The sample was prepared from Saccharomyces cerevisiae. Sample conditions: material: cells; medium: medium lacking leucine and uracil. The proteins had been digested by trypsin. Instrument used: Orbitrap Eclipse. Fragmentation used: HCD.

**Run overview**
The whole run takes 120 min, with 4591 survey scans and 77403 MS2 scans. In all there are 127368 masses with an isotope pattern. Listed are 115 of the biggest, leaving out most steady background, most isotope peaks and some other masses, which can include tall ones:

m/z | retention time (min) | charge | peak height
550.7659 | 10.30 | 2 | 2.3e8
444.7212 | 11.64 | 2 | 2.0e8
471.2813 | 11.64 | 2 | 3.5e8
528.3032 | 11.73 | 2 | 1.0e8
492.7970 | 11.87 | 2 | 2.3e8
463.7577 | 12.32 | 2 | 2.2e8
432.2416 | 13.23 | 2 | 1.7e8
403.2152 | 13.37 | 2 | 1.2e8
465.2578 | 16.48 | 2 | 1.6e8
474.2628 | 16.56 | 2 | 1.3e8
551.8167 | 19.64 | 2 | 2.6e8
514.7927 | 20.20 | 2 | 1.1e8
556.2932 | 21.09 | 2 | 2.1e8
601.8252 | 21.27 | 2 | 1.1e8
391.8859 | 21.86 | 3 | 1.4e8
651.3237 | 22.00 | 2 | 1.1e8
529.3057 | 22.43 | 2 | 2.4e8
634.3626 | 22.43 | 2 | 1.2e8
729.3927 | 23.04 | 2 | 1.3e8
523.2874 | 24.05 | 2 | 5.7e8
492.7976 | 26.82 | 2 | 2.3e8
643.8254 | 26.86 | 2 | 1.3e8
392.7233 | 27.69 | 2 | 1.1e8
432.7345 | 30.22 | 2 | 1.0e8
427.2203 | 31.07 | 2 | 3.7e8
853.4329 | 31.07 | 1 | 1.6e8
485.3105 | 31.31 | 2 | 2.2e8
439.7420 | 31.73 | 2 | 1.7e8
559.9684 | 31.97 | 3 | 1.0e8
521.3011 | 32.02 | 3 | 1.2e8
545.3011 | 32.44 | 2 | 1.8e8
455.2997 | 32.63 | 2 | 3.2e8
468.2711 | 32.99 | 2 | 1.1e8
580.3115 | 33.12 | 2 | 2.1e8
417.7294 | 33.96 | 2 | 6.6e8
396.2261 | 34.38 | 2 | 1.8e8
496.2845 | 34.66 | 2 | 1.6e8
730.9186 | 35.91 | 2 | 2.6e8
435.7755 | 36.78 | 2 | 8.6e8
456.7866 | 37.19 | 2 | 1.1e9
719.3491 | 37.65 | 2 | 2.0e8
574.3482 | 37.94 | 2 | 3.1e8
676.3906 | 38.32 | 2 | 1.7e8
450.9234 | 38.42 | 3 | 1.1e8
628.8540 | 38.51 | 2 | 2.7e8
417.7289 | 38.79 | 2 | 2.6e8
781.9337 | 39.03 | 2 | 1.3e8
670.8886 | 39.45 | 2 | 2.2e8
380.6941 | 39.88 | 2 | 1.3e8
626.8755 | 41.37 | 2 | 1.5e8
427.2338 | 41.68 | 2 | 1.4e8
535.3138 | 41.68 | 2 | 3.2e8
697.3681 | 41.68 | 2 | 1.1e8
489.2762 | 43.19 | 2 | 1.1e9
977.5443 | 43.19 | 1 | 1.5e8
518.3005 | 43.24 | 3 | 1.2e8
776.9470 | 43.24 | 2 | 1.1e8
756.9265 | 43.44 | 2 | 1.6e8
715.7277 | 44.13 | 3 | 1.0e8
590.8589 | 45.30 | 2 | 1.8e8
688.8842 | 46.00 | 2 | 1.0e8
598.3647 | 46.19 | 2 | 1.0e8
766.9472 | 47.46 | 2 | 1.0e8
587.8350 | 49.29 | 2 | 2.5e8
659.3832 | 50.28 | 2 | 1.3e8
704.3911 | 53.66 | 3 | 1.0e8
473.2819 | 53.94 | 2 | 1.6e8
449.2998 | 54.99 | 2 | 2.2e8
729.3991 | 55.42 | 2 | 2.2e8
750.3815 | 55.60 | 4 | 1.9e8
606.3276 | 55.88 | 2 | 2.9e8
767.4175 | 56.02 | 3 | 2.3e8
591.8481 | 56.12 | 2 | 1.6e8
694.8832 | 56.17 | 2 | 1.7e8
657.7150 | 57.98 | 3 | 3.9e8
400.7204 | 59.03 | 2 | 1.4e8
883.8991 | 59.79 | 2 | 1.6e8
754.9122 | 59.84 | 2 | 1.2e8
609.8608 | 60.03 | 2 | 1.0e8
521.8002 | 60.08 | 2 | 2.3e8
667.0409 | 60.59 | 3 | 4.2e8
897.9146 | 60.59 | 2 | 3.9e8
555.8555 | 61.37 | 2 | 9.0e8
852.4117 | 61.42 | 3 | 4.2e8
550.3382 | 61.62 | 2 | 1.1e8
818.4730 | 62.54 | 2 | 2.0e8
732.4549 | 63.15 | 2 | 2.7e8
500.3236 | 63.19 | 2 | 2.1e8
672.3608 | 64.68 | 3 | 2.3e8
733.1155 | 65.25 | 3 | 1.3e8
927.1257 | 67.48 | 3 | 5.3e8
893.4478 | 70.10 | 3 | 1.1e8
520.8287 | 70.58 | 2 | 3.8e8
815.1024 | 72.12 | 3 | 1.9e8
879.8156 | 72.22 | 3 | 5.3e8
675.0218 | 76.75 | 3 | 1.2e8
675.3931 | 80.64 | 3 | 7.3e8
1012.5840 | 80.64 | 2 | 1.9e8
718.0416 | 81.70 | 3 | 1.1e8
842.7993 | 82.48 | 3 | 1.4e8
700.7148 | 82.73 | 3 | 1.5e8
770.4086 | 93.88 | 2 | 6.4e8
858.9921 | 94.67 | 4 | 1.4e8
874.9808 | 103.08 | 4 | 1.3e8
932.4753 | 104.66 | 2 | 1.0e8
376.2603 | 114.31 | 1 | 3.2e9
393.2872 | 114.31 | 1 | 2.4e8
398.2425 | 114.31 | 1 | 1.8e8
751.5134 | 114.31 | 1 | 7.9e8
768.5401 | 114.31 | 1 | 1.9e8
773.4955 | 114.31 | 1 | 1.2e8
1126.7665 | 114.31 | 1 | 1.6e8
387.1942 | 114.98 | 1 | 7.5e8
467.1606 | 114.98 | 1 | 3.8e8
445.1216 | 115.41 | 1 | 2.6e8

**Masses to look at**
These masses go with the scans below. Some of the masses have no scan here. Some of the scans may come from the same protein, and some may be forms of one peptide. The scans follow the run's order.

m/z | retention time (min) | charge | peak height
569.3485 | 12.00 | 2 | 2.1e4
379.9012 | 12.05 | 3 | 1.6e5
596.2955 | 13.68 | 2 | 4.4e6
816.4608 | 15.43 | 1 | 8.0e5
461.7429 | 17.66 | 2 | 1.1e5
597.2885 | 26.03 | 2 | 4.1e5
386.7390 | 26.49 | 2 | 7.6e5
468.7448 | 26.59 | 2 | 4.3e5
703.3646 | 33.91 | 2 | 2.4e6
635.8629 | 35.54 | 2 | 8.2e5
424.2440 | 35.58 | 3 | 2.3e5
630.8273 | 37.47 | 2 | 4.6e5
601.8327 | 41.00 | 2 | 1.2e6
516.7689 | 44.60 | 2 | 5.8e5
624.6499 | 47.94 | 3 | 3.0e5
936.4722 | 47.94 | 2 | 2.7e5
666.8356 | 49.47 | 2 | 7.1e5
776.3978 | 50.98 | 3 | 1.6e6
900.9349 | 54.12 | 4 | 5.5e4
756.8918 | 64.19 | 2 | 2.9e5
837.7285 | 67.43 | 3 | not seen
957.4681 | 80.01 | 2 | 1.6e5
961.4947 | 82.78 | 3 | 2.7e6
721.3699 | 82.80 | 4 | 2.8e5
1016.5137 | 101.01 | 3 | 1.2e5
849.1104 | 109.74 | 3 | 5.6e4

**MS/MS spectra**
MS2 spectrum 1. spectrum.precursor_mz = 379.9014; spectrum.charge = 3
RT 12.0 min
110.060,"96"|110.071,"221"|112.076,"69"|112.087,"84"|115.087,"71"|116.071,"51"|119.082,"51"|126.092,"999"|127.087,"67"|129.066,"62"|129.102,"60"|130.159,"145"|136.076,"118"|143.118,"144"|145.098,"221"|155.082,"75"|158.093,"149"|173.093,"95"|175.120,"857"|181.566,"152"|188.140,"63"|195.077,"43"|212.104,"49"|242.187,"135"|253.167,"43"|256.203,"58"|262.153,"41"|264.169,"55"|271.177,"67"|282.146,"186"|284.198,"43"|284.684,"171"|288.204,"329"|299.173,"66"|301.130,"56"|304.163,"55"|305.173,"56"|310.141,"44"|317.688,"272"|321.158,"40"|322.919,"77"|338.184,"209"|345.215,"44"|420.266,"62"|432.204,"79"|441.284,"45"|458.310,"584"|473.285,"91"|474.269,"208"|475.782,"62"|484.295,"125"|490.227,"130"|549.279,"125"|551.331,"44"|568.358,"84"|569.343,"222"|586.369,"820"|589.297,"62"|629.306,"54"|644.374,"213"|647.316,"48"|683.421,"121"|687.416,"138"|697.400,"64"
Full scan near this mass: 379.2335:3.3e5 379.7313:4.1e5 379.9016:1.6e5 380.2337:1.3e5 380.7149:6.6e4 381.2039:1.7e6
Fragment assignments: 175.120 y1 | 473.285 y3 | 683.421 y5 | 568.358 b5 | 284.684 b5^2+ | 158.093 y1-NH3 | 551.331 b5-NH3 | 112.087 imm. R-NH3 | 126.092 imm. K(ac)-NH3 | 143.118 imm. K(ac)
Top candidate: QRGILPK[Acetyl]QR (confidence 98%)
From: Hexaprenyl pyrophosphate synthase, mitochondrial (COQ1, P18900)

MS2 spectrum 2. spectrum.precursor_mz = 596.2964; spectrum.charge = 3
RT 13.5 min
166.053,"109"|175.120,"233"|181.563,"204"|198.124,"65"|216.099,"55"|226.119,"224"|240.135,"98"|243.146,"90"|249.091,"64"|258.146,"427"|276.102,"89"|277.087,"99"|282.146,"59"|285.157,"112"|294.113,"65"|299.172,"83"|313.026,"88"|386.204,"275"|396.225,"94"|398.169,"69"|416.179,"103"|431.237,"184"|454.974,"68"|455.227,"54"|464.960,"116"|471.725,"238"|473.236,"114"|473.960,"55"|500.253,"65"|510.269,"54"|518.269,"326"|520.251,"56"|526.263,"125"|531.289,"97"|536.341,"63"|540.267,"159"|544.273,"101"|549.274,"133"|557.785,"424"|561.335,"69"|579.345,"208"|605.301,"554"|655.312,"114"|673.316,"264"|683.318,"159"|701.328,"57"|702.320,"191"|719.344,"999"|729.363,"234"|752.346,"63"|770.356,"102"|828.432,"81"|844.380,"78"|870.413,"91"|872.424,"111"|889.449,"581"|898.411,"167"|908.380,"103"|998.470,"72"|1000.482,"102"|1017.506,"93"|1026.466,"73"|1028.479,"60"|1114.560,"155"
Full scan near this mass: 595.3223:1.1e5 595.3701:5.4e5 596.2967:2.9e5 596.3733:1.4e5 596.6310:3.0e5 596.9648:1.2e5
Fragment assignments: none
Top candidate: unidentified

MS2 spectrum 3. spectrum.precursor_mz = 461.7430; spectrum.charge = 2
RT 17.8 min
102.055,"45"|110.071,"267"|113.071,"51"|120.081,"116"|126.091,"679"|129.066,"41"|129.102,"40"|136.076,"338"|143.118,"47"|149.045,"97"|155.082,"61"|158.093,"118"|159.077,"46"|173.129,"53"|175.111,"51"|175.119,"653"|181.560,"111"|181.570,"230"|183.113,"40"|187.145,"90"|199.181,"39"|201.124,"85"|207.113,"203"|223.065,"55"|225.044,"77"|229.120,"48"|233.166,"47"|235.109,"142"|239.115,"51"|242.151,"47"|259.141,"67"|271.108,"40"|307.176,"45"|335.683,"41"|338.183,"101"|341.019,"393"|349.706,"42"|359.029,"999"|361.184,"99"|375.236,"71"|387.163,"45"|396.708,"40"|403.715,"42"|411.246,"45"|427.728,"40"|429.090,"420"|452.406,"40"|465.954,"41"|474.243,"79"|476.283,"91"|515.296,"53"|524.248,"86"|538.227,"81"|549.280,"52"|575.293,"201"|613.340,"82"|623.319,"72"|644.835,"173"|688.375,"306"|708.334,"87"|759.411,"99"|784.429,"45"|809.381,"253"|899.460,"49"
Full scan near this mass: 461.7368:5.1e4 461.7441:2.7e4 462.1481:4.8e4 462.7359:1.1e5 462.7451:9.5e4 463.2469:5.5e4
Fragment assignments: 175.119 y1 | 474.243 y4 | 575.293 y5 | 688.375 y6 | 759.411 y7 | 235.109 b2 | 158.093 y1-NH3 | 335.683 y6-H2O^2+ | 207.113 a2 | 136.076 imm. Y
Top candidate: YALTNNAR (confidence 85%)
From: Uncharacterized endoplasmic reticulum membrane protein YJR015W (YJR015W, P47090)

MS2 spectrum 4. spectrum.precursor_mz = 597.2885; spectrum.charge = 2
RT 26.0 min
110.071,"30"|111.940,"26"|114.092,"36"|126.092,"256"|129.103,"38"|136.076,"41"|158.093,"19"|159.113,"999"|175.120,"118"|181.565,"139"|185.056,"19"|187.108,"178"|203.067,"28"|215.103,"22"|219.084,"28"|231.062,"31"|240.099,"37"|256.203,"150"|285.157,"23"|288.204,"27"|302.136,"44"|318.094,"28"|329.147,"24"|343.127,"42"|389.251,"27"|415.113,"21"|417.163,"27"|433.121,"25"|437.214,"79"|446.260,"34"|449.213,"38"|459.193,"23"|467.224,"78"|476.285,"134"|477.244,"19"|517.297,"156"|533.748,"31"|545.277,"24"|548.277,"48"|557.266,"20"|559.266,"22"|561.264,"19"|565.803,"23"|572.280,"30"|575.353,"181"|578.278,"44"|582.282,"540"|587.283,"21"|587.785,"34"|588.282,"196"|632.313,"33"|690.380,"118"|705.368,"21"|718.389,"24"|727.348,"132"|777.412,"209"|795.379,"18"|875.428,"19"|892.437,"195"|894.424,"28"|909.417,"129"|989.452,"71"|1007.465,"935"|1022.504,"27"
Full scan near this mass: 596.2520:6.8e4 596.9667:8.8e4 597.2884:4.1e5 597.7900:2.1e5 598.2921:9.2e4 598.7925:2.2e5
Fragment assignments: 175.120 y1 | 288.204 y2 | 389.251 y3 | 476.285 y4 | 575.353 y5 | 690.380 y6 | 777.412 y7 | 892.437 y8 | 1007.465 y9 | 187.108 b2 | 302.136 b3 | 417.163 b4 | 158.093 y1-NH3 | 989.452 y9-H2O | 159.113 a2 | 588.282 prec-H2O^2+ | 185.056 internal DS-H2O | 203.067 internal DS | 215.103 internal VD | 231.062 internal DD | 318.094 internal DDS | 433.121 internal DDSD
Top candidate: SVDDSDVSTLR (confidence 99%)
From: Glycerophosphocholine phosphodiesterase GDE1 (GDE1, Q02979)

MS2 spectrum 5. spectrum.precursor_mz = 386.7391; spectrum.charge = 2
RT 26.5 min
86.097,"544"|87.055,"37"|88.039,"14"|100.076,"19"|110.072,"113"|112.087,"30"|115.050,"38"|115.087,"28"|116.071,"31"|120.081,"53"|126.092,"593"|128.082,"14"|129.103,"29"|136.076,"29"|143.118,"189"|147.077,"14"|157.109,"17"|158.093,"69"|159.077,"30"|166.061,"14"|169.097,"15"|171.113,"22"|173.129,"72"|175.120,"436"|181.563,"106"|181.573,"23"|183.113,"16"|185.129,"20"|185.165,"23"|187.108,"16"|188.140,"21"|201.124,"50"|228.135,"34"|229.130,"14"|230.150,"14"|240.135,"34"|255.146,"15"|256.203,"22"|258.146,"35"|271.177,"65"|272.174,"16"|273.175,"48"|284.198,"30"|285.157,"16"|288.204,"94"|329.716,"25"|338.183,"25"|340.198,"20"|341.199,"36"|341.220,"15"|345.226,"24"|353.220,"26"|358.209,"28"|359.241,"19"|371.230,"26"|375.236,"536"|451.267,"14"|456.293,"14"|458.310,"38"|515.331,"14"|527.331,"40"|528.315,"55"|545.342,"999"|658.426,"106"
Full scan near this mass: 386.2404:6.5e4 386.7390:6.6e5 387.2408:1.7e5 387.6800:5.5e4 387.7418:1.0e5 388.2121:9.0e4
Fragment assignments: 175.120 y1 | 288.204 y2 | 375.236 y3 | 545.342 y4 | 273.175 y4^2+ | 658.426 y5 | 329.716 y5^2+ | 115.050 b2 | 228.135 b3 | 157.109 y1-H2O | 158.093 y1-NH3 | 271.177 y2-NH3 | 358.209 y3-NH3 | 527.331 y4-H2O | 528.315 y4-NH3 | 87.055 a2 | 171.113 internal GI | 173.129 internal SL-CO | 183.113 internal SL-H2O | 201.124 internal SL | 230.150 internal K[Acetyl]S-CO | 240.135 internal K[Acetyl]S-H2O | 256.203 internal IK[Acetyl]-CO | 258.146 internal K[Acetyl]S | 284.198 internal IK[Acetyl] | 341.220 internal GIK[Acetyl] | 353.220 internal IK[Acetyl]S-H2O | 371.230 internal IK[Acetyl]S | 86.097 imm. L/I | 112.087 imm. R-NH3 | 126.092 imm. K(ac)-NH3 | 143.118 imm. K(ac)
Top candidate: GGIK[Acetyl]SLR (confidence 80%)
From: U3 small nucleolar ribonucleoprotein protein LCP5 (LCP5, P40079), if the peptide is right

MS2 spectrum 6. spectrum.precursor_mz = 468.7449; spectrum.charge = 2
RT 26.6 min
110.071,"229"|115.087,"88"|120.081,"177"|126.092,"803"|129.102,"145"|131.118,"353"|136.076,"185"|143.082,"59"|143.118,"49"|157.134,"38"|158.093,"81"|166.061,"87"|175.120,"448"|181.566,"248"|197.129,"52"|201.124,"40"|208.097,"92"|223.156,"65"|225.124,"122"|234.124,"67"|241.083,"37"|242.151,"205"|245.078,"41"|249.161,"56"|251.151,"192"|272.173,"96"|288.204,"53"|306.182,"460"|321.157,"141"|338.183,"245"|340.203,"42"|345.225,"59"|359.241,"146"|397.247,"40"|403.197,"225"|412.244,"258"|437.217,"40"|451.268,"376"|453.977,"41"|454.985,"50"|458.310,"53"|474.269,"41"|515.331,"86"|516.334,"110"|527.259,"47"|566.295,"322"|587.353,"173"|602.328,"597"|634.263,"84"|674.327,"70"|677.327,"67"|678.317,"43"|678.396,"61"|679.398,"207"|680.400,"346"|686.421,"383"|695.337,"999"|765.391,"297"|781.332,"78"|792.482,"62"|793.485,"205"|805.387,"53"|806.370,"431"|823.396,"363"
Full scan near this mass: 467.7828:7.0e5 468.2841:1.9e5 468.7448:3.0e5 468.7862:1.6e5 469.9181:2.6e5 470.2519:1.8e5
Fragment assignments: 175.120 y1 | 338.183 y2 | 451.268 y3 | 566.295 y4 | 695.337 y5 | 823.396 y6 | 242.151 b2 | 158.093 y1-NH3 | 321.157 y2-NH3 | 677.327 y5-H2O | 678.317 y5-NH3 | 805.387 y6-H2O | 806.370 y6-NH3 | 403.197 y6-H2O^2+ | 225.124 b2-NH3 | 136.076 imm. Y
Top candidate: LQEDIYR (confidence 98%)
From: Glycerophosphocholine phosphodiesterase GDE1 (GDE1, Q02979)

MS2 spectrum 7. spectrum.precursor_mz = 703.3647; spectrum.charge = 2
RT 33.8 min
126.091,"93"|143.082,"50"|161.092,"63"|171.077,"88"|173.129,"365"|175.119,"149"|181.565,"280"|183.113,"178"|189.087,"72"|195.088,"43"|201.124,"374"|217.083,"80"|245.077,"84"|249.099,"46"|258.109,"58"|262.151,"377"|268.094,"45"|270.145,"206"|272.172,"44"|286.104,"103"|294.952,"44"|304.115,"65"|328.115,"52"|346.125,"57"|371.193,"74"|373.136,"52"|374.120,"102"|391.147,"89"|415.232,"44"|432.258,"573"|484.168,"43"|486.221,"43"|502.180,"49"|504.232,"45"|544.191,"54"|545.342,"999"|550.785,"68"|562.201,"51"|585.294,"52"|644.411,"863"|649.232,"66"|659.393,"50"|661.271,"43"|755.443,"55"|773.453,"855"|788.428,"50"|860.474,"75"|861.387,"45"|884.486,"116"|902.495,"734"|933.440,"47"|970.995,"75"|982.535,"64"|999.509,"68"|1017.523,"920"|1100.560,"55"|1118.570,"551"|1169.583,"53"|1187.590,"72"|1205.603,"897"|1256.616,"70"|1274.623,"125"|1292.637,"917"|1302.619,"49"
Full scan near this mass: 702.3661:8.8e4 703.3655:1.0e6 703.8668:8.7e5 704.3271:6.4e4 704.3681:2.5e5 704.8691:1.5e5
Fragment assignments: 175.119 y1 | 262.151 y2 | 432.258 y3 | 545.342 y4 | 644.411 y5 | 773.453 y6 | 902.495 y7 | 1017.523 y8 | 1118.570 y9 | 1205.603 y10 | 1292.637 y11 | 201.124 b2 | 504.232 b5 | 861.387 b8 | 415.232 y3-NH3 | 755.443 y6-H2O | 884.486 y7-H2O | 999.509 y8-H2O | 1100.560 y9-H2O | 550.785 y9-H2O^2+ | 1187.590 y10-H2O | 1274.623 y11-H2O | 183.113 b2-H2O | 270.145 b3-H2O | 371.193 b4-H2O | 486.221 b5-H2O | 173.129 a2 | 161.092 internal ST-CO | 171.077 internal ST-H2O | 189.087 internal ST | 217.083 internal TD | 245.077 internal DE | 286.104 internal STD-H2O | 304.115 internal STD | 328.115 internal TDE-H2O | 346.125 internal TDE | 374.120 internal DEE | 391.147 internal SSTD | 126.091 imm. K(ac)-NH3
Top candidate: ISSTDEEVLK[Acetyl]SR (confidence 99%)
From: Peroxisomal membrane protein PEX30 (PEX30, Q06169)

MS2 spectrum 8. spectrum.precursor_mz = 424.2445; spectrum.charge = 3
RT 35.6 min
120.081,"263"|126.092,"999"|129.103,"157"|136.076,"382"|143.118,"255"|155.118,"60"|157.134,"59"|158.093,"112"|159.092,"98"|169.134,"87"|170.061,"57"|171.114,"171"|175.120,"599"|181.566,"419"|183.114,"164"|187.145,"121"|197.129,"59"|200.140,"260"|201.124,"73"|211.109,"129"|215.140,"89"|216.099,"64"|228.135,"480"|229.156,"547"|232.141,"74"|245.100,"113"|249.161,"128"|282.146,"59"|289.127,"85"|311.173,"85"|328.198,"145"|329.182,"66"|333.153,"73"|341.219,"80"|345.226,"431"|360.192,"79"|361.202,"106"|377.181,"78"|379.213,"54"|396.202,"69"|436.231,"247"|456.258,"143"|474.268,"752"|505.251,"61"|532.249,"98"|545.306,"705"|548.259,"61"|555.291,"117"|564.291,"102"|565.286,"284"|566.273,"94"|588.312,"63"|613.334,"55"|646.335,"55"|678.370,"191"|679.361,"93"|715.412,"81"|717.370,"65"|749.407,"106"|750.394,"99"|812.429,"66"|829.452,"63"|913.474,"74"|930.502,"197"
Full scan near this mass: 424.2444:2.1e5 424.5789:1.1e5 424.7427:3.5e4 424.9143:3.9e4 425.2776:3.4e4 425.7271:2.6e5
Fragment assignments: 175.120 y1 | 345.226 y2 | 474.268 y3 | 545.306 y4 | 715.412 y5 | 829.452 y6 | 930.502 y7 | 228.135 b2 | 341.219 b3 | 158.093 y1-NH3 | 328.198 y2-NH3 | 456.258 y3-H2O | 812.429 y6-NH3 | 913.474 y7-NH3 | 211.109 b2-NH3 | 200.140 a2 | 311.173 internal NIT-H2O | 329.182 internal NIT | 126.092 imm. K(ac)-NH3 | 143.118 imm. K(ac)
Top candidate: LNITNK[Acetyl]AEK[Acetyl]R (confidence 90%)
From: U3 small nucleolar ribonucleoprotein protein LCP5 (LCP5, P40079)

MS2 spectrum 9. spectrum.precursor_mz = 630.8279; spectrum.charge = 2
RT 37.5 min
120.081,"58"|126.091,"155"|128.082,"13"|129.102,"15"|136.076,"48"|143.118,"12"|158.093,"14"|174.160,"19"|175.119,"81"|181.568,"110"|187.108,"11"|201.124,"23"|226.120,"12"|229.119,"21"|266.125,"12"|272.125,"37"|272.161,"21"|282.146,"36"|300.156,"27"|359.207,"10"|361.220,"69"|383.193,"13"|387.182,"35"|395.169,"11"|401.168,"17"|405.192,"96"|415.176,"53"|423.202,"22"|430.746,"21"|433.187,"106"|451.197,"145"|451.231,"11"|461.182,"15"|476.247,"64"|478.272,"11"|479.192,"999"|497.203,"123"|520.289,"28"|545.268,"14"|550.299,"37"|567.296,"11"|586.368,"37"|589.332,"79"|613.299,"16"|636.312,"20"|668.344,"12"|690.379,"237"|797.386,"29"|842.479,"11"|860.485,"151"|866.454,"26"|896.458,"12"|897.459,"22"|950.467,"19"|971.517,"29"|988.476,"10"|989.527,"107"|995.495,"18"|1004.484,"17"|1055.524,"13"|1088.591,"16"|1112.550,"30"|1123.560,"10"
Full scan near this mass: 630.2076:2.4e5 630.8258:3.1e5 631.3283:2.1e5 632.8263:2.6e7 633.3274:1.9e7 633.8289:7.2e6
Fragment assignments: 175.119 y1 | 361.220 y3 | 476.247 y4 | 589.332 y5 | 690.379 y6 | 860.485 y7 | 430.746 y7^2+ | 989.527 y8 | 1088.591 y9 | 272.125 b3 | 401.168 b4 | 158.093 y1-NH3 | 842.479 y7-H2O | 971.517 y8-H2O | 126.091 imm. K(ac)-NH3 | 143.118 imm. K(ac)
Top candidate: GDVEK[Acetyl]TIDSVR (confidence 99%)
From: Hexaprenyl pyrophosphate synthase, mitochondrial (COQ1, P18900)

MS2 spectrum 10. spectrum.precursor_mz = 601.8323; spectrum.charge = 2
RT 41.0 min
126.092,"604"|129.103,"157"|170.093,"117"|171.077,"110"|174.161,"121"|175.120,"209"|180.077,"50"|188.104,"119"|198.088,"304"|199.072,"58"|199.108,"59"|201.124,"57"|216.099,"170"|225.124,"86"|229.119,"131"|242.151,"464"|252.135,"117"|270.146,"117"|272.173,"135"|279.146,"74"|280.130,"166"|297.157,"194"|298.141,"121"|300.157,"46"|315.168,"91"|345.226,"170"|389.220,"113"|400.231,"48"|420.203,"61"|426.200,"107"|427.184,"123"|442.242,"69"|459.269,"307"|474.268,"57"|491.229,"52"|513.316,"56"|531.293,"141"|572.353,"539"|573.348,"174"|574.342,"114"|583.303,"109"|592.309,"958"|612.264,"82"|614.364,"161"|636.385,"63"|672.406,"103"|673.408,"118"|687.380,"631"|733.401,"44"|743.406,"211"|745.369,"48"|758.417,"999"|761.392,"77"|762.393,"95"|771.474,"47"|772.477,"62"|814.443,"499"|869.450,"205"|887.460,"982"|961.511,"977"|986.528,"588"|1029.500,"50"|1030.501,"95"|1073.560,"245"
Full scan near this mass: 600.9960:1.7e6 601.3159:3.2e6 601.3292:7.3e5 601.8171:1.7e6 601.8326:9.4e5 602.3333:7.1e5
Fragment assignments: 175.120 y1 | 272.173 y2 | 400.231 y3 | 513.316 y4 | 614.364 y5 | 743.406 y6 | 814.443 y7 | 961.511 y8 | 242.151 b2 | 389.220 b3 | 225.124 b2-NH3 | 442.242 b4-H2O | 126.092 imm. K(ac)-NH3
Top candidate: AK[Acetyl]FAETLQPR (confidence 98%)
From: Peroxisomal membrane protein PEX30 (PEX30, Q06169)

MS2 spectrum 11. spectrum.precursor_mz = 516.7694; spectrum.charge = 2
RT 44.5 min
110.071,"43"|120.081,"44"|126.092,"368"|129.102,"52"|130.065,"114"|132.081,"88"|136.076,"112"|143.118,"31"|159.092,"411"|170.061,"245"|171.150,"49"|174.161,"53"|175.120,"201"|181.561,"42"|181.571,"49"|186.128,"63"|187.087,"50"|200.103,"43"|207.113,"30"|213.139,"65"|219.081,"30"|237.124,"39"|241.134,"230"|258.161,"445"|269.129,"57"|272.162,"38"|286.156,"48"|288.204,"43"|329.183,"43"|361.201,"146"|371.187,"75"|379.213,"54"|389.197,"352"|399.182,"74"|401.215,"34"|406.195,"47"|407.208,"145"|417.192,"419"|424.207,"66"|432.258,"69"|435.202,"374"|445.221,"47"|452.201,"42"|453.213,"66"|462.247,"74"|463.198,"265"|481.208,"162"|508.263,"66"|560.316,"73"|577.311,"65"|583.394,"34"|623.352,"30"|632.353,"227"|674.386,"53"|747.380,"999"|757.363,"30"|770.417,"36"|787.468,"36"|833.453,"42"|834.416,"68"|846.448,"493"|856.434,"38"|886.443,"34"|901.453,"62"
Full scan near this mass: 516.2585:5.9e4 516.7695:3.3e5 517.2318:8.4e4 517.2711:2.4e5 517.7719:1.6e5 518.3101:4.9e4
Fragment assignments: 175.120 y1 | 361.201 y2 | 462.247 y3 | 632.353 y4 | 747.380 y5 | 846.448 y6 | 286.156 b2 | 445.221 y3-NH3 | 258.161 a2 | 126.092 imm. K(ac)-NH3 | 143.118 imm. K(ac) | 159.092 imm. W
Top candidate: WVDK[Acetyl]TWR (confidence 99%)
From: Peroxisomal membrane protein PEX30 (PEX30, Q06169)

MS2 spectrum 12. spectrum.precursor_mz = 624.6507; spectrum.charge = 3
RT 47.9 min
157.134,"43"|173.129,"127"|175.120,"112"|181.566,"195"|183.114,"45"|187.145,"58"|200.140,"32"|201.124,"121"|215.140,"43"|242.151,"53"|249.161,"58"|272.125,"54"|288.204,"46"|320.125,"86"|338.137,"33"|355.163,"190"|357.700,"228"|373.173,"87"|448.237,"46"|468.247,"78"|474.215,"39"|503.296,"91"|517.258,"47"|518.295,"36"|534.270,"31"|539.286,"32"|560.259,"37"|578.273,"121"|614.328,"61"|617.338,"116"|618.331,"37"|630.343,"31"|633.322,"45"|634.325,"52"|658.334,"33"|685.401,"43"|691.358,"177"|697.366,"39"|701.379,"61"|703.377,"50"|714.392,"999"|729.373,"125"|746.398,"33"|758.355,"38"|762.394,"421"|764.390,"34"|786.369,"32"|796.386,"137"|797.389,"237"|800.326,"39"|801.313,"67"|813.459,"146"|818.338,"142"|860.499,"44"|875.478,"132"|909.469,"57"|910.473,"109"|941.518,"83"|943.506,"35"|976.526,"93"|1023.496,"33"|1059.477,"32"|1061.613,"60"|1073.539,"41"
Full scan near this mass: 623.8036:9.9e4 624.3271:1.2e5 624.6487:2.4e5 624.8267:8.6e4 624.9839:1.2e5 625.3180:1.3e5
Fragment assignments: 175.120 y1 | 503.296 y4 | 617.338 y5 | 714.392 y6 | 357.700 y6^2+ | 813.459 y7 | 941.518 y8 | 818.338 b8 | 1059.477 b10 | 697.366 y6-NH3 | 800.326 b8-H2O | 801.313 b8-NH3 | 201.124 a2 | 242.151 internal GAI
Top candidate: LDMTNDGAIQVPNSK[Acetyl]AR (confidence 90%)
From: Peroxisomal membrane protein PEX30 (PEX30, Q06169)

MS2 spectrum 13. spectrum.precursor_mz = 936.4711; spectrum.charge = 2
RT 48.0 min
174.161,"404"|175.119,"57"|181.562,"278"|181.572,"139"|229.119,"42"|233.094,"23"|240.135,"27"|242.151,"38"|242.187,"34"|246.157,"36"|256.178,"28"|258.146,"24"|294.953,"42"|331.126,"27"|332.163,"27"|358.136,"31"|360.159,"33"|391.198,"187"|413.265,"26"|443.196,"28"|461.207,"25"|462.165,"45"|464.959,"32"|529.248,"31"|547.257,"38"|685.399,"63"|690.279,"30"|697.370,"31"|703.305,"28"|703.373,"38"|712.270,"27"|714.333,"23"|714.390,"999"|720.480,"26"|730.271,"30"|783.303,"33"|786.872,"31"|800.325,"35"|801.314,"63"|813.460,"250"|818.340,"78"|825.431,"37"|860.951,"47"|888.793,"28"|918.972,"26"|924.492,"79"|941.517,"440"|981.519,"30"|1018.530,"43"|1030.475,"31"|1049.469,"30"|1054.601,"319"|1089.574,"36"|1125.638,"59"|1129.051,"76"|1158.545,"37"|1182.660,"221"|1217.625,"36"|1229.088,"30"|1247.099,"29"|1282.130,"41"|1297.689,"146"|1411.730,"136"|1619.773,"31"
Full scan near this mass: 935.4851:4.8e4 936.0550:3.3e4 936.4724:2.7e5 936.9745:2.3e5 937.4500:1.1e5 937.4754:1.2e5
Same neutral mass as scan 12, at another charge and at about the same time. Shared peaks include that scan's b8, y1, y6, y7 and y8.
Fragment assignments: 175.119 y1 | 246.157 y2 | 714.390 y6 | 813.460 y7 | 941.517 y8 | 1054.601 y9 | 1125.638 y10 | 1182.660 y11 | 1297.689 y12 | 1411.730 y13 | 229.119 b2 | 360.159 b3 | 461.207 b4 | 690.279 b6 | 818.340 b8 | 1158.545 b11 | 697.370 y6-NH3 | 924.492 y8-NH3 | 443.196 b4-H2O | 730.271 b7-NH3 | 800.325 b8-H2O | 801.314 b8-NH3 | 332.163 a3 | 233.094 internal MT | 240.135 internal SK[Acetyl]-H2O | 242.151 internal IQ | 258.146 internal SK[Acetyl] | 331.126 internal TND | 358.136 internal NDGA | 462.165 internal DMTN
Top candidate: LDMTNDGAIQVPNSK[Acetyl]AR (confidence 99%)
From: Peroxisomal membrane protein PEX30 (PEX30, Q06169)

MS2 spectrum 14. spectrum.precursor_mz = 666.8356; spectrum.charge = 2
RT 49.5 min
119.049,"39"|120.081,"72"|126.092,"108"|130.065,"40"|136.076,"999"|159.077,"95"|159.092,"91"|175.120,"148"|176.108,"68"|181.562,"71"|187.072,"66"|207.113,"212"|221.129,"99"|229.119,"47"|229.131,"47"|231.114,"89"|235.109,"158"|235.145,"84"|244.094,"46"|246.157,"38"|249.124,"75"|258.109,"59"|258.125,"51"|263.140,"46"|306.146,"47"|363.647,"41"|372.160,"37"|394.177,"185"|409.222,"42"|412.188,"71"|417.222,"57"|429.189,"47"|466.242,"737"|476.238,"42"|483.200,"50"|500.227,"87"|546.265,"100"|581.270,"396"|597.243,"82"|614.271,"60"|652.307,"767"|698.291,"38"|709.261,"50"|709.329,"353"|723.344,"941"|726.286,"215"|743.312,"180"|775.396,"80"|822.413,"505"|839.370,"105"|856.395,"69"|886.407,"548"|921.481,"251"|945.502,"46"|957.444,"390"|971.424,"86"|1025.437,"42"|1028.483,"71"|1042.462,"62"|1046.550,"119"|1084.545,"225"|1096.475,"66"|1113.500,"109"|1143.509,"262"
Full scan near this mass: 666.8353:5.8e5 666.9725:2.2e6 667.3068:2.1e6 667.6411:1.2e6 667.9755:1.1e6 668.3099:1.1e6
Fragment assignments: 175.120 y1 | 417.222 y3 | 546.265 y4 | 709.329 y5 | 822.413 y6 | 921.481 y7 | 1084.545 y8 | 249.124 b2 | 412.188 b3 | 231.114 b2-H2O | 394.177 b3-H2O | 221.129 a2 | 120.081 imm. F | 136.076 imm. Y
Top candidate: FTYVLYENQR (confidence 99%)
From: Peroxisomal membrane protein PEX30 (PEX30, Q06169)

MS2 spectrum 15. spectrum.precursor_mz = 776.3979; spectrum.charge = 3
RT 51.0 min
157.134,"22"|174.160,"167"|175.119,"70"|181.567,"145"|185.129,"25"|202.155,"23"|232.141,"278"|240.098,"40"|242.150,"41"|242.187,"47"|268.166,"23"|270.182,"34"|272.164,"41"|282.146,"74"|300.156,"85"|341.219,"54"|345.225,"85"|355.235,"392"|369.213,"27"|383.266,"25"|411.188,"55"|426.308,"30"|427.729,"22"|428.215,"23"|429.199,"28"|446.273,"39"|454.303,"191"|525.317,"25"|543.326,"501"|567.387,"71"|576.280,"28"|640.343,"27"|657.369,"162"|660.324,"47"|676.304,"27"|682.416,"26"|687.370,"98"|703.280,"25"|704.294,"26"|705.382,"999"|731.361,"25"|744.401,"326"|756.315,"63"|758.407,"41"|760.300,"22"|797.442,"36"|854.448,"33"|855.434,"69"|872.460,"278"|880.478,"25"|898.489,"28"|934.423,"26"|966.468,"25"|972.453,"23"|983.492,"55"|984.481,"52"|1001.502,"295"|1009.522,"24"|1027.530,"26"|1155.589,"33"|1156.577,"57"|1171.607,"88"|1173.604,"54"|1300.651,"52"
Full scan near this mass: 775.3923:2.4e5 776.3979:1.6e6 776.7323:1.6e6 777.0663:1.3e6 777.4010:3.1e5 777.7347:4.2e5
Fragment assignments: 175.119 y1 | 232.141 y2 | 345.225 y3 | 446.273 y4 | 543.326 y5 | 272.164 y5^2+ | 657.369 y6 | 744.401 y7 | 872.460 y8 | 1001.502 y9 | 1171.607 y10 | 1300.651 y11 | 185.129 b2 | 355.235 b3 | 454.303 b4 | 567.387 b5 | 682.416 b6 | 797.442 b7 | 898.489 b8 | 1027.530 b9 | 1156.577 b10 | 525.317 y5-H2O | 640.343 y6-NH3 | 854.448 y8-H2O | 855.434 y8-NH3 | 427.729 y8-H2O^2+ | 983.492 y9-H2O | 984.481 y9-NH3 | 880.478 b8-H2O | 1009.522 b9-H2O | 157.134 a2 | 426.308 a4 | 242.150 internal AK[Acetyl] | 242.187 internal K[Acetyl]V-CO | 270.182 internal K[Acetyl]V | 282.146 internal EK[Acetyl]-H2O | 300.156 internal EK[Acetyl] | 341.219 internal AK[Acetyl]V | 369.213 internal PTIG | 383.266 internal K[Acetyl]VL | 411.188 internal EEK[Acetyl]-H2O | 428.215 internal K[Acetyl]EQ | 429.199 internal EEK[Acetyl]
Top candidate: LAK[Acetyl]VLDDTEEK[Acetyl]EQSNPTIGR (confidence 90%)
From: Peroxisomal membrane protein PEX30 (PEX30, Q06169)

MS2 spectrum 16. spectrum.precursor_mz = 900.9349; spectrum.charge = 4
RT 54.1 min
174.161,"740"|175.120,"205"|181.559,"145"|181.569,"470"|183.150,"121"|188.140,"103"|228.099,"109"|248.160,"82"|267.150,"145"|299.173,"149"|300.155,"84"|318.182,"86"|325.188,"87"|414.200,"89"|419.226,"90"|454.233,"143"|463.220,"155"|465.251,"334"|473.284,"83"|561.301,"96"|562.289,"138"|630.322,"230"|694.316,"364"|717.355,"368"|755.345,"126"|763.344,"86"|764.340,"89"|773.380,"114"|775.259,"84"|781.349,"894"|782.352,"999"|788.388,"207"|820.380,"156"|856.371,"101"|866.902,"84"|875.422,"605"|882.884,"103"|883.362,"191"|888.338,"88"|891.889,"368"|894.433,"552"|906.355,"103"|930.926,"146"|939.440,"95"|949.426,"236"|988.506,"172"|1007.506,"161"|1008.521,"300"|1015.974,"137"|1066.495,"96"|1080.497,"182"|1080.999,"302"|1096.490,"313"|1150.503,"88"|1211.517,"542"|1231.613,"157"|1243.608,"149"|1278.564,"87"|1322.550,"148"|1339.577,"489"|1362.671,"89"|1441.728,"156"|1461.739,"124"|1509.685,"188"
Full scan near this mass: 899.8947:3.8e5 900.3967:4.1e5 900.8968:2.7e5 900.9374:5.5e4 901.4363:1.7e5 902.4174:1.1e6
Fragment assignments: 175.120 y1 | 717.355 y6 | 788.388 y7 | 875.422 y8 | 988.506 y9 | 1441.728 y13 | 930.926 b17^2+ | 1015.974 b18^2+ | 1080.497 b19^2+ | 1080.999 b19^2+ isotope
Top candidate: DELVTHPHSQLNSGSEEK[Acetyl]EPLNEISAGELNER (confidence 90%)
From: Glycerophosphocholine phosphodiesterase GDE1 (GDE1, Q02979)

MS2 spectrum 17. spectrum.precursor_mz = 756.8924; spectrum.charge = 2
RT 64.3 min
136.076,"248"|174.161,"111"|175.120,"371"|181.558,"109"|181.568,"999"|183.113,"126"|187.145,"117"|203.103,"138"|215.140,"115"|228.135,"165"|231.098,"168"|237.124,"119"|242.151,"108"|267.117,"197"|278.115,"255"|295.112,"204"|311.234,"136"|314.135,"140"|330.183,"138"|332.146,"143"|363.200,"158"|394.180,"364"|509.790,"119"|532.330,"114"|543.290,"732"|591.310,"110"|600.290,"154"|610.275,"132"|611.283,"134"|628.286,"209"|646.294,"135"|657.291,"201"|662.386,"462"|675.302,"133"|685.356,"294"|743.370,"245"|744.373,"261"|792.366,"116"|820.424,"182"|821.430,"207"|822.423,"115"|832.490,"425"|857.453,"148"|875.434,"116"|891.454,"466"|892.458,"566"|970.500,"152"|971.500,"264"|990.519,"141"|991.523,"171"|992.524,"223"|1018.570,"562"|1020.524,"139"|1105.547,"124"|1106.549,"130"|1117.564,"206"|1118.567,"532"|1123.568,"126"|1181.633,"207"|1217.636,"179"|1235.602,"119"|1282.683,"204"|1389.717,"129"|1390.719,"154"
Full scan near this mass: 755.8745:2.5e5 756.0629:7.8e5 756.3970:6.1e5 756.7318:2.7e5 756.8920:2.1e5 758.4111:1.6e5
Fragment assignments: 175.120 y1 | 363.200 y3 | 662.386 y6 | 832.490 y7 | 1018.570 y8 | 509.790 y8^2+ | 1181.633 y9 | 1282.683 y10 | 231.098 b2 | 332.146 b3 | 314.135 b3-H2O | 203.103 a2 | 136.076 imm. Y
Top candidate: TETYWK[Acetyl]SLVSTR (confidence 99%)
From: Glycerophosphocholine phosphodiesterase GDE1 (GDE1, Q02979)

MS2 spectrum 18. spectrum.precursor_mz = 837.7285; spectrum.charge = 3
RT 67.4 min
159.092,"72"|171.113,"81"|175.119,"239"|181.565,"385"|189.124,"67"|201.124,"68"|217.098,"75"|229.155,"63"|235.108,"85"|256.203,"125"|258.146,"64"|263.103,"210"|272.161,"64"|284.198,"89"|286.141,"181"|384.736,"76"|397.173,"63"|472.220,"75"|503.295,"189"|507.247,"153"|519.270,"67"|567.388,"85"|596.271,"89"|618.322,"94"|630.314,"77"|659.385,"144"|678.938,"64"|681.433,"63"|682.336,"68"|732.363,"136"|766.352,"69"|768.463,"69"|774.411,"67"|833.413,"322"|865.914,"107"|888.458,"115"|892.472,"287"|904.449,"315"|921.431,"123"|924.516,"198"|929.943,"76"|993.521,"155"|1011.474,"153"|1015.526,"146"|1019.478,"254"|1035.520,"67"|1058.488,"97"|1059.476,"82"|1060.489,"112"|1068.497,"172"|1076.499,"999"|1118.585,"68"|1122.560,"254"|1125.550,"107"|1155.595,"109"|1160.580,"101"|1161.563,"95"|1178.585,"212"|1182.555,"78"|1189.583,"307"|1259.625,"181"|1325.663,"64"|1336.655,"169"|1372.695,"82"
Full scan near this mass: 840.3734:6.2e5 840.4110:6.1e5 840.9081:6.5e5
Fragment assignments: 175.119 y1 | 519.270 y4 | 682.336 y5 | 892.472 y7 | 993.521 y8 | 1122.560 y9 | 1259.625 y10 | 630.314 y10^2+ | 1372.695 y11 | 865.914 y14^2+ | 929.943 y15^2+ | 1011.474 y16^2+ | 1068.497 y17^2+ | 1182.555 y19^2+ | 263.103 b2 | 921.431 y15-NH3^2+ | 472.220 b4-H2O | 235.108 a2
Top candidate: FDINYQDNELHETPLYLAC[Carbamidomethyl]R (confidence 99%)
From: Glycerophosphocholine phosphodiesterase GDE1 (GDE1, Q02979)

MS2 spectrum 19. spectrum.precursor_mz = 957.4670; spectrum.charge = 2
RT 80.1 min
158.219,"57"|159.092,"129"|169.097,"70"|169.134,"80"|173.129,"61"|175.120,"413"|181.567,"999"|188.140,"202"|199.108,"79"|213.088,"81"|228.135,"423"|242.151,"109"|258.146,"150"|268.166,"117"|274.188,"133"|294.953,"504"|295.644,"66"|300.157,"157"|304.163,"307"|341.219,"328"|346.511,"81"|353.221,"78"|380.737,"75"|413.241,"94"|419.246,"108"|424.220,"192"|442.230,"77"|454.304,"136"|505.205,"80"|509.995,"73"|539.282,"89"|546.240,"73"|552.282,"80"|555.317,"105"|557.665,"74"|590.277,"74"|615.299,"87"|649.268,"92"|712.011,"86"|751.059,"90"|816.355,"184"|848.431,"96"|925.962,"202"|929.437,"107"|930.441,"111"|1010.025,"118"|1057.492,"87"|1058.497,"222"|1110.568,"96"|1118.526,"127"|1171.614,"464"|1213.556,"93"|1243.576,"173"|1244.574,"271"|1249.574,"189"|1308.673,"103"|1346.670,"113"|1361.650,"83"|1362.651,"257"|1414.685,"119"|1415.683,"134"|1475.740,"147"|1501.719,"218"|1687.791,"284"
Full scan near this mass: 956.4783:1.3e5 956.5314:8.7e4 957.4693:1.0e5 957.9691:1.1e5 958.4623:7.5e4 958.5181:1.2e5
Fragment assignments: 175.120 y1 | 304.163 y2 | 816.355 y6 | 929.437 y7 | 1057.492 y8 | 1243.576 y9 | 228.135 b2 | 159.092 imm. W | 930.441 y7 isotope
Top candidate: VQWSK[Acetyl]WQIYFSDER (confidence 90%)
From: 6-phosphogluconolactonase 3 (SOL3, P38858)

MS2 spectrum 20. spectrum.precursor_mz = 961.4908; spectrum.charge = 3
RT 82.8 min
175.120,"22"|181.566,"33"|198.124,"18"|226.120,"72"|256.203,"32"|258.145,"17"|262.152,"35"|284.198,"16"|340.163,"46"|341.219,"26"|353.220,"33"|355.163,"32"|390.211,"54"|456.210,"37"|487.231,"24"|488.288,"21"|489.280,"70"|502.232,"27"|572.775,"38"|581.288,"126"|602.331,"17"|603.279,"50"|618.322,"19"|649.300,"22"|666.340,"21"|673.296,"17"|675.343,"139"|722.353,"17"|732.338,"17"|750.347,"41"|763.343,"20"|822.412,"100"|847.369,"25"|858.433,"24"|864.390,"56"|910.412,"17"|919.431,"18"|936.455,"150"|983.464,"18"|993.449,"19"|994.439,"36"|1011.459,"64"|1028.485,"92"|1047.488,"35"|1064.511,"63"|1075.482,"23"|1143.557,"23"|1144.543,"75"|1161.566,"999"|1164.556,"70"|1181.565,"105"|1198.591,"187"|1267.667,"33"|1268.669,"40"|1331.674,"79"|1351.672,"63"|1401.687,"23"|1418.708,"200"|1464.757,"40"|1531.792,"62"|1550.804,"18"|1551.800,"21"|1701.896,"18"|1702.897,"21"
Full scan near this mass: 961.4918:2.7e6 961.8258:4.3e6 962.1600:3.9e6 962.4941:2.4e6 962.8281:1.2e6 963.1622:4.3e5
Fragment assignments: 175.120 y1 | 262.152 y2 | 390.211 y3 | 489.280 y4 | 618.322 y5 | 675.343 y6 | 822.412 y7 | 936.455 y8 | 1064.511 y9 | 1161.566 y10 | 581.288 y10^2+ | 1331.674 y11 | 666.340 y11^2+ | 1418.708 y12 | 1531.792 y13 | 1701.896 y14 | 456.210 b4 | 603.279 b5 | 750.347 b6 | 864.390 b7 | 1011.459 b8 | 1181.565 b9 | 1351.672 b10 | 1464.757 b11 | 1551.800 b12 | 919.431 y8-NH3 | 1047.488 y9-NH3 | 1143.557 y10-H2O | 1144.543 y10-NH3 | 572.775 y10-NH3^2+ | 1401.687 y12-NH3 | 732.338 b6-H2O | 847.369 b7-NH3 | 993.449 b8-H2O | 994.439 b8-NH3 | 722.353 a6 | 983.464 a8 | 198.124 internal PQ-CO | 226.120 internal PQ | 256.203 internal K[Acetyl]I-CO | 258.145 internal SK[Acetyl] | 284.198 internal K[Acetyl]I | 340.163 internal PQN | 341.219 internal K[Acetyl]K[Acetyl] | 355.163 internal PQE | 487.231 internal PQNF | 488.288 internal FK[Acetyl]K[Acetyl] | 502.232 internal PQEF | 602.331 internal NFK[Acetyl]K[Acetyl] | 649.300 internal PQEFF | 673.296 internal PQNFGE | 763.343 internal PQEFFN | 1702.897 y14 isotope
Top candidate: TPQEFFNFK[Acetyl]K[Acetyl]ISK[Acetyl]PQNFGEVQSR (confidence 90%)
From: Prenylated Rab acceptor 1 (YIP3, P53633)

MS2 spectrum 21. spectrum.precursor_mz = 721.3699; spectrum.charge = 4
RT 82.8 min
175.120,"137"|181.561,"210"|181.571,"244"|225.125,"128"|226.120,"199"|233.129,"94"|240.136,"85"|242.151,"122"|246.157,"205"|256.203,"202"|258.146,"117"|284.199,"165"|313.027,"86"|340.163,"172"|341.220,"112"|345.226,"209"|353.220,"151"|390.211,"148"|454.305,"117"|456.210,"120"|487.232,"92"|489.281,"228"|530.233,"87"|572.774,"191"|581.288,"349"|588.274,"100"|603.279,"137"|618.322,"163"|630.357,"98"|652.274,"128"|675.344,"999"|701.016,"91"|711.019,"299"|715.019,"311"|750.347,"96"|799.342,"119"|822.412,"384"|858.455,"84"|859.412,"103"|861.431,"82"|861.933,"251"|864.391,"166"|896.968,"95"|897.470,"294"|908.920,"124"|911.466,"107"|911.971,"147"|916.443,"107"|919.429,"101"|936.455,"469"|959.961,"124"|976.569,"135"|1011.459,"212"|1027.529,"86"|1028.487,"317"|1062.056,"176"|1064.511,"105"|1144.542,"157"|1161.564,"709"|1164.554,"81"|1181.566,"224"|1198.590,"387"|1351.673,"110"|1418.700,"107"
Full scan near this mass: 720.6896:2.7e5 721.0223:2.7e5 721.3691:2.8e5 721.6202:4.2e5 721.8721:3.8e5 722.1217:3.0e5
Same neutral mass as scan 20, in a different charge state and at about the same time. Recurring here: that scan's y5, y6, y7, y8, y9, y10, y10^2+ and y12.
Fragment assignments: 175.120 y1 | 390.211 y3 | 489.281 y4 | 618.322 y5 | 675.344 y6 | 822.412 y7 | 936.455 y8 | 1064.511 y9 | 1161.564 y10 | 581.288 y10^2+ | 1418.700 y12 | 456.210 b4 | 603.279 b5 | 750.347 b6 | 864.391 b7 | 1011.459 b8 | 1181.566 b9 | 1351.673 b10 | 919.429 y8-NH3 | 1144.542 y10-NH3 | 572.774 y10-NH3^2+ | 226.120 internal PQ | 240.136 internal SK[Acetyl]-H2O | 256.203 internal K[Acetyl]I-CO | 258.146 internal SK[Acetyl] | 284.199 internal K[Acetyl]I | 340.163 internal PQN | 341.220 internal K[Acetyl]K[Acetyl] | 454.305 internal K[Acetyl]K[Acetyl]I | 487.232 internal PQNF
Top candidate: TPQEFFNFK[Acetyl]K[Acetyl]ISK[Acetyl]PQNFGEVQSR (confidence 90%)
From: Prenylated Rab acceptor 1 (YIP3, P53633)

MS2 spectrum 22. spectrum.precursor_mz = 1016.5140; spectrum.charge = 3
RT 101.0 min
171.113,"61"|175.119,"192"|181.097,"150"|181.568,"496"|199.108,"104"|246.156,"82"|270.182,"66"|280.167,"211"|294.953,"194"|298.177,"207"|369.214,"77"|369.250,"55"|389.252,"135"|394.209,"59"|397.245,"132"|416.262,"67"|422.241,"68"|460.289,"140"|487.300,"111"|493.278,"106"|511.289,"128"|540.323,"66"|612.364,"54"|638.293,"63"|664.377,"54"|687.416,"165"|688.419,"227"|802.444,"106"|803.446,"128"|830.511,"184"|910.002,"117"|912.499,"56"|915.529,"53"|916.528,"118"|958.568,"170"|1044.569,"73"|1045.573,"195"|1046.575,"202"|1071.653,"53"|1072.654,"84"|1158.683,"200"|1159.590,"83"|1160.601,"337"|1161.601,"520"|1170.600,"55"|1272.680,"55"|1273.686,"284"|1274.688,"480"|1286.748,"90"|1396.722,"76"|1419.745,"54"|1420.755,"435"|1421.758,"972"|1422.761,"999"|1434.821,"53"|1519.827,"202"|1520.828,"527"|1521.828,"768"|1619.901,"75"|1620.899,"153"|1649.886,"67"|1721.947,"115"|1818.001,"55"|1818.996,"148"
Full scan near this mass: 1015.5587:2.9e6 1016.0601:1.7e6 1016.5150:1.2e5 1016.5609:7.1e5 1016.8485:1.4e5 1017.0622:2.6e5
Fragment assignments: 175.119 y1 | 389.252 y3 | 460.289 y4 | 830.511 y7 | 958.568 y8 | 1071.653 y9 | 1158.683 y10 | 1286.748 y11 | 1649.886 y14 | 638.293 b5
Top candidate: FTQNFSM[Oxidation]ENIK[Acetyl]SEFQSLQSK[Acetyl]LATLR (confidence 35%)
From: Prenylated Rab acceptor 1 (YIP3, P53633), if the peptide is right

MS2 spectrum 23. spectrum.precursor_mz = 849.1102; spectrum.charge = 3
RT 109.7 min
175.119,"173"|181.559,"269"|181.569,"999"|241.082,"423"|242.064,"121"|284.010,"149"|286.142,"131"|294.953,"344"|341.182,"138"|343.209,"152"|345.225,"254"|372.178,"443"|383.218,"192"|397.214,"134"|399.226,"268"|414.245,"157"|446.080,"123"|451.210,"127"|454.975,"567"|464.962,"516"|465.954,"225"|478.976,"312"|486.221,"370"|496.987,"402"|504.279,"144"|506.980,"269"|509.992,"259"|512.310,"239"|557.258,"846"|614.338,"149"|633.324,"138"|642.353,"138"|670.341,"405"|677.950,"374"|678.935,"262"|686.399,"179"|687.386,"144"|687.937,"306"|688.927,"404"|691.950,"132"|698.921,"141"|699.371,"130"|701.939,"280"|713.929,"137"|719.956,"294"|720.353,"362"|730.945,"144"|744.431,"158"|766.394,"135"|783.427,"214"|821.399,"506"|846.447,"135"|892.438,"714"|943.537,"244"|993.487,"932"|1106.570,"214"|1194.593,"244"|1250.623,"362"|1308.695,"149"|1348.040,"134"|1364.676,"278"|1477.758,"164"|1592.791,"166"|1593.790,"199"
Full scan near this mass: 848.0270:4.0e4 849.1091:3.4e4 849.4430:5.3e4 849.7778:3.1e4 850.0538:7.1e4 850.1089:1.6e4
Fragment assignments: 175.119 y1 | 504.279 y4 | 633.324 y5 | 720.353 y6 | 821.399 y7 | 892.438 y8 | 993.487 y9 | 1106.570 y10 | 1250.623 y12 | 1364.676 y13 | 1477.758 y14 | 1592.791 y15 | 372.178 b3 | 486.221 b4 | 557.258 b5 | 670.341 b6 | 783.427 b7 | 241.082 b2-H2O | 766.394 b7-NH3 | 399.226 internal LK[Acetyl]D | 512.310 internal LLK[Acetyl]D | 1593.790 y15 isotope
Top candidate: [Acetyl]-SELNALLK[Acetyl]DINGSLTATSESLER (confidence 99%)
From: U3 small nucleolar ribonucleoprotein protein LCP5 (LCP5, P40079)

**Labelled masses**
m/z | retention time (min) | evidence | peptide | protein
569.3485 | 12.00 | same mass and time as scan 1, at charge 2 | QRGILPK[Acetyl]QR | COQ1
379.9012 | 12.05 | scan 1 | QRGILPK[Acetyl]QR | COQ1
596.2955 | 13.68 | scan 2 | no label | -
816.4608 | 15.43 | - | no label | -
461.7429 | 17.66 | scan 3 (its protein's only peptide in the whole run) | YALTNNAR | YJR015W (rests on one peptide)
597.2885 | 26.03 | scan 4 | SVDDSDVSTLR | GDE1
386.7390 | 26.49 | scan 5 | GGIK[Acetyl]SLR (uncertain) | LCP5, if the peptide is right
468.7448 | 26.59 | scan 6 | LQEDIYR | GDE1
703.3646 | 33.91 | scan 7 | ISSTDEEVLK[Acetyl]SR | PEX30
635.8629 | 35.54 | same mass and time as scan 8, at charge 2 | LNITNK[Acetyl]AEK[Acetyl]R | LCP5
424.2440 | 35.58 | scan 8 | LNITNK[Acetyl]AEK[Acetyl]R | LCP5
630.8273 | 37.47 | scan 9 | GDVEK[Acetyl]TIDSVR | COQ1
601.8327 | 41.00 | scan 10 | AK[Acetyl]FAETLQPR | PEX30
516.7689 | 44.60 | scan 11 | WVDK[Acetyl]TWR | PEX30
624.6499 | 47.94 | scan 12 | LDMTNDGAIQVPNSK[Acetyl]AR | PEX30
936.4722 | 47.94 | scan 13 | LDMTNDGAIQVPNSK[Acetyl]AR | PEX30
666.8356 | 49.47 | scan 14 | FTYVLYENQR | PEX30
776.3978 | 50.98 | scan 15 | LAK[Acetyl]VLDDTEEK[Acetyl]EQSNPTIGR | PEX30
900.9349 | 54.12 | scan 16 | DELVTHPHSQLNSGSEEK[Acetyl]EPLNEISAGELNER | GDE1
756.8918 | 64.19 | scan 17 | TETYWK[Acetyl]SLVSTR | GDE1
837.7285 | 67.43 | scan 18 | FDINYQDNELHETPLYLAC[Carbamidomethyl]R | GDE1
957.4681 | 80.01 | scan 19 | VQWSK[Acetyl]WQIYFSDER | SOL3
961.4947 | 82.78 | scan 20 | TPQEFFNFK[Acetyl]K[Acetyl]ISK[Acetyl]PQNFGEVQSR | YIP3
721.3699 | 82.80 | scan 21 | TPQEFFNFK[Acetyl]K[Acetyl]ISK[Acetyl]PQNFGEVQSR | YIP3
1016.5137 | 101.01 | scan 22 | FTQNFSM[Oxidation]ENIK[Acetyl]SEFQSLQSK[Acetyl]LATLR (only a guess) | YIP3, if the peptide is right
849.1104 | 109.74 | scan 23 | [Acetyl]-SELNALLK[Acetyl]DINGSLTATSESLER | LCP5

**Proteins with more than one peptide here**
- Scans 1 and 9: 2 peptides of Hexaprenyl pyrophosphate synthase, mitochondrial (COQ1, P18900). These scans cover residues 168-176 and 415-425 of its 473 residues.
- Scans 4, 6, 16, 17 and 18: 5 peptides of Glycerophosphocholine phosphodiesterase GDE1 (GDE1, Q02979). These scans cover residues 35-41, 529-548, 629-660, 862-873 and 983-993 of its 1223 residues.
- Scans 7, 10, 11, 12, 13, 14 and 15: 6 peptides of Peroxisomal membrane protein PEX30 (PEX30, Q06169). These scans cover residues 13-22, 287-296, 342-365, 482-493 and 498-517 of its 523 residues.
- Scans 8 and 23: 2 peptides of U3 small nucleolar ribonucleoprotein protein LCP5 (LCP5, P40079). These scans cover residues 2-24 and 297-306 of its 357 residues. Scan 5 may belong here too.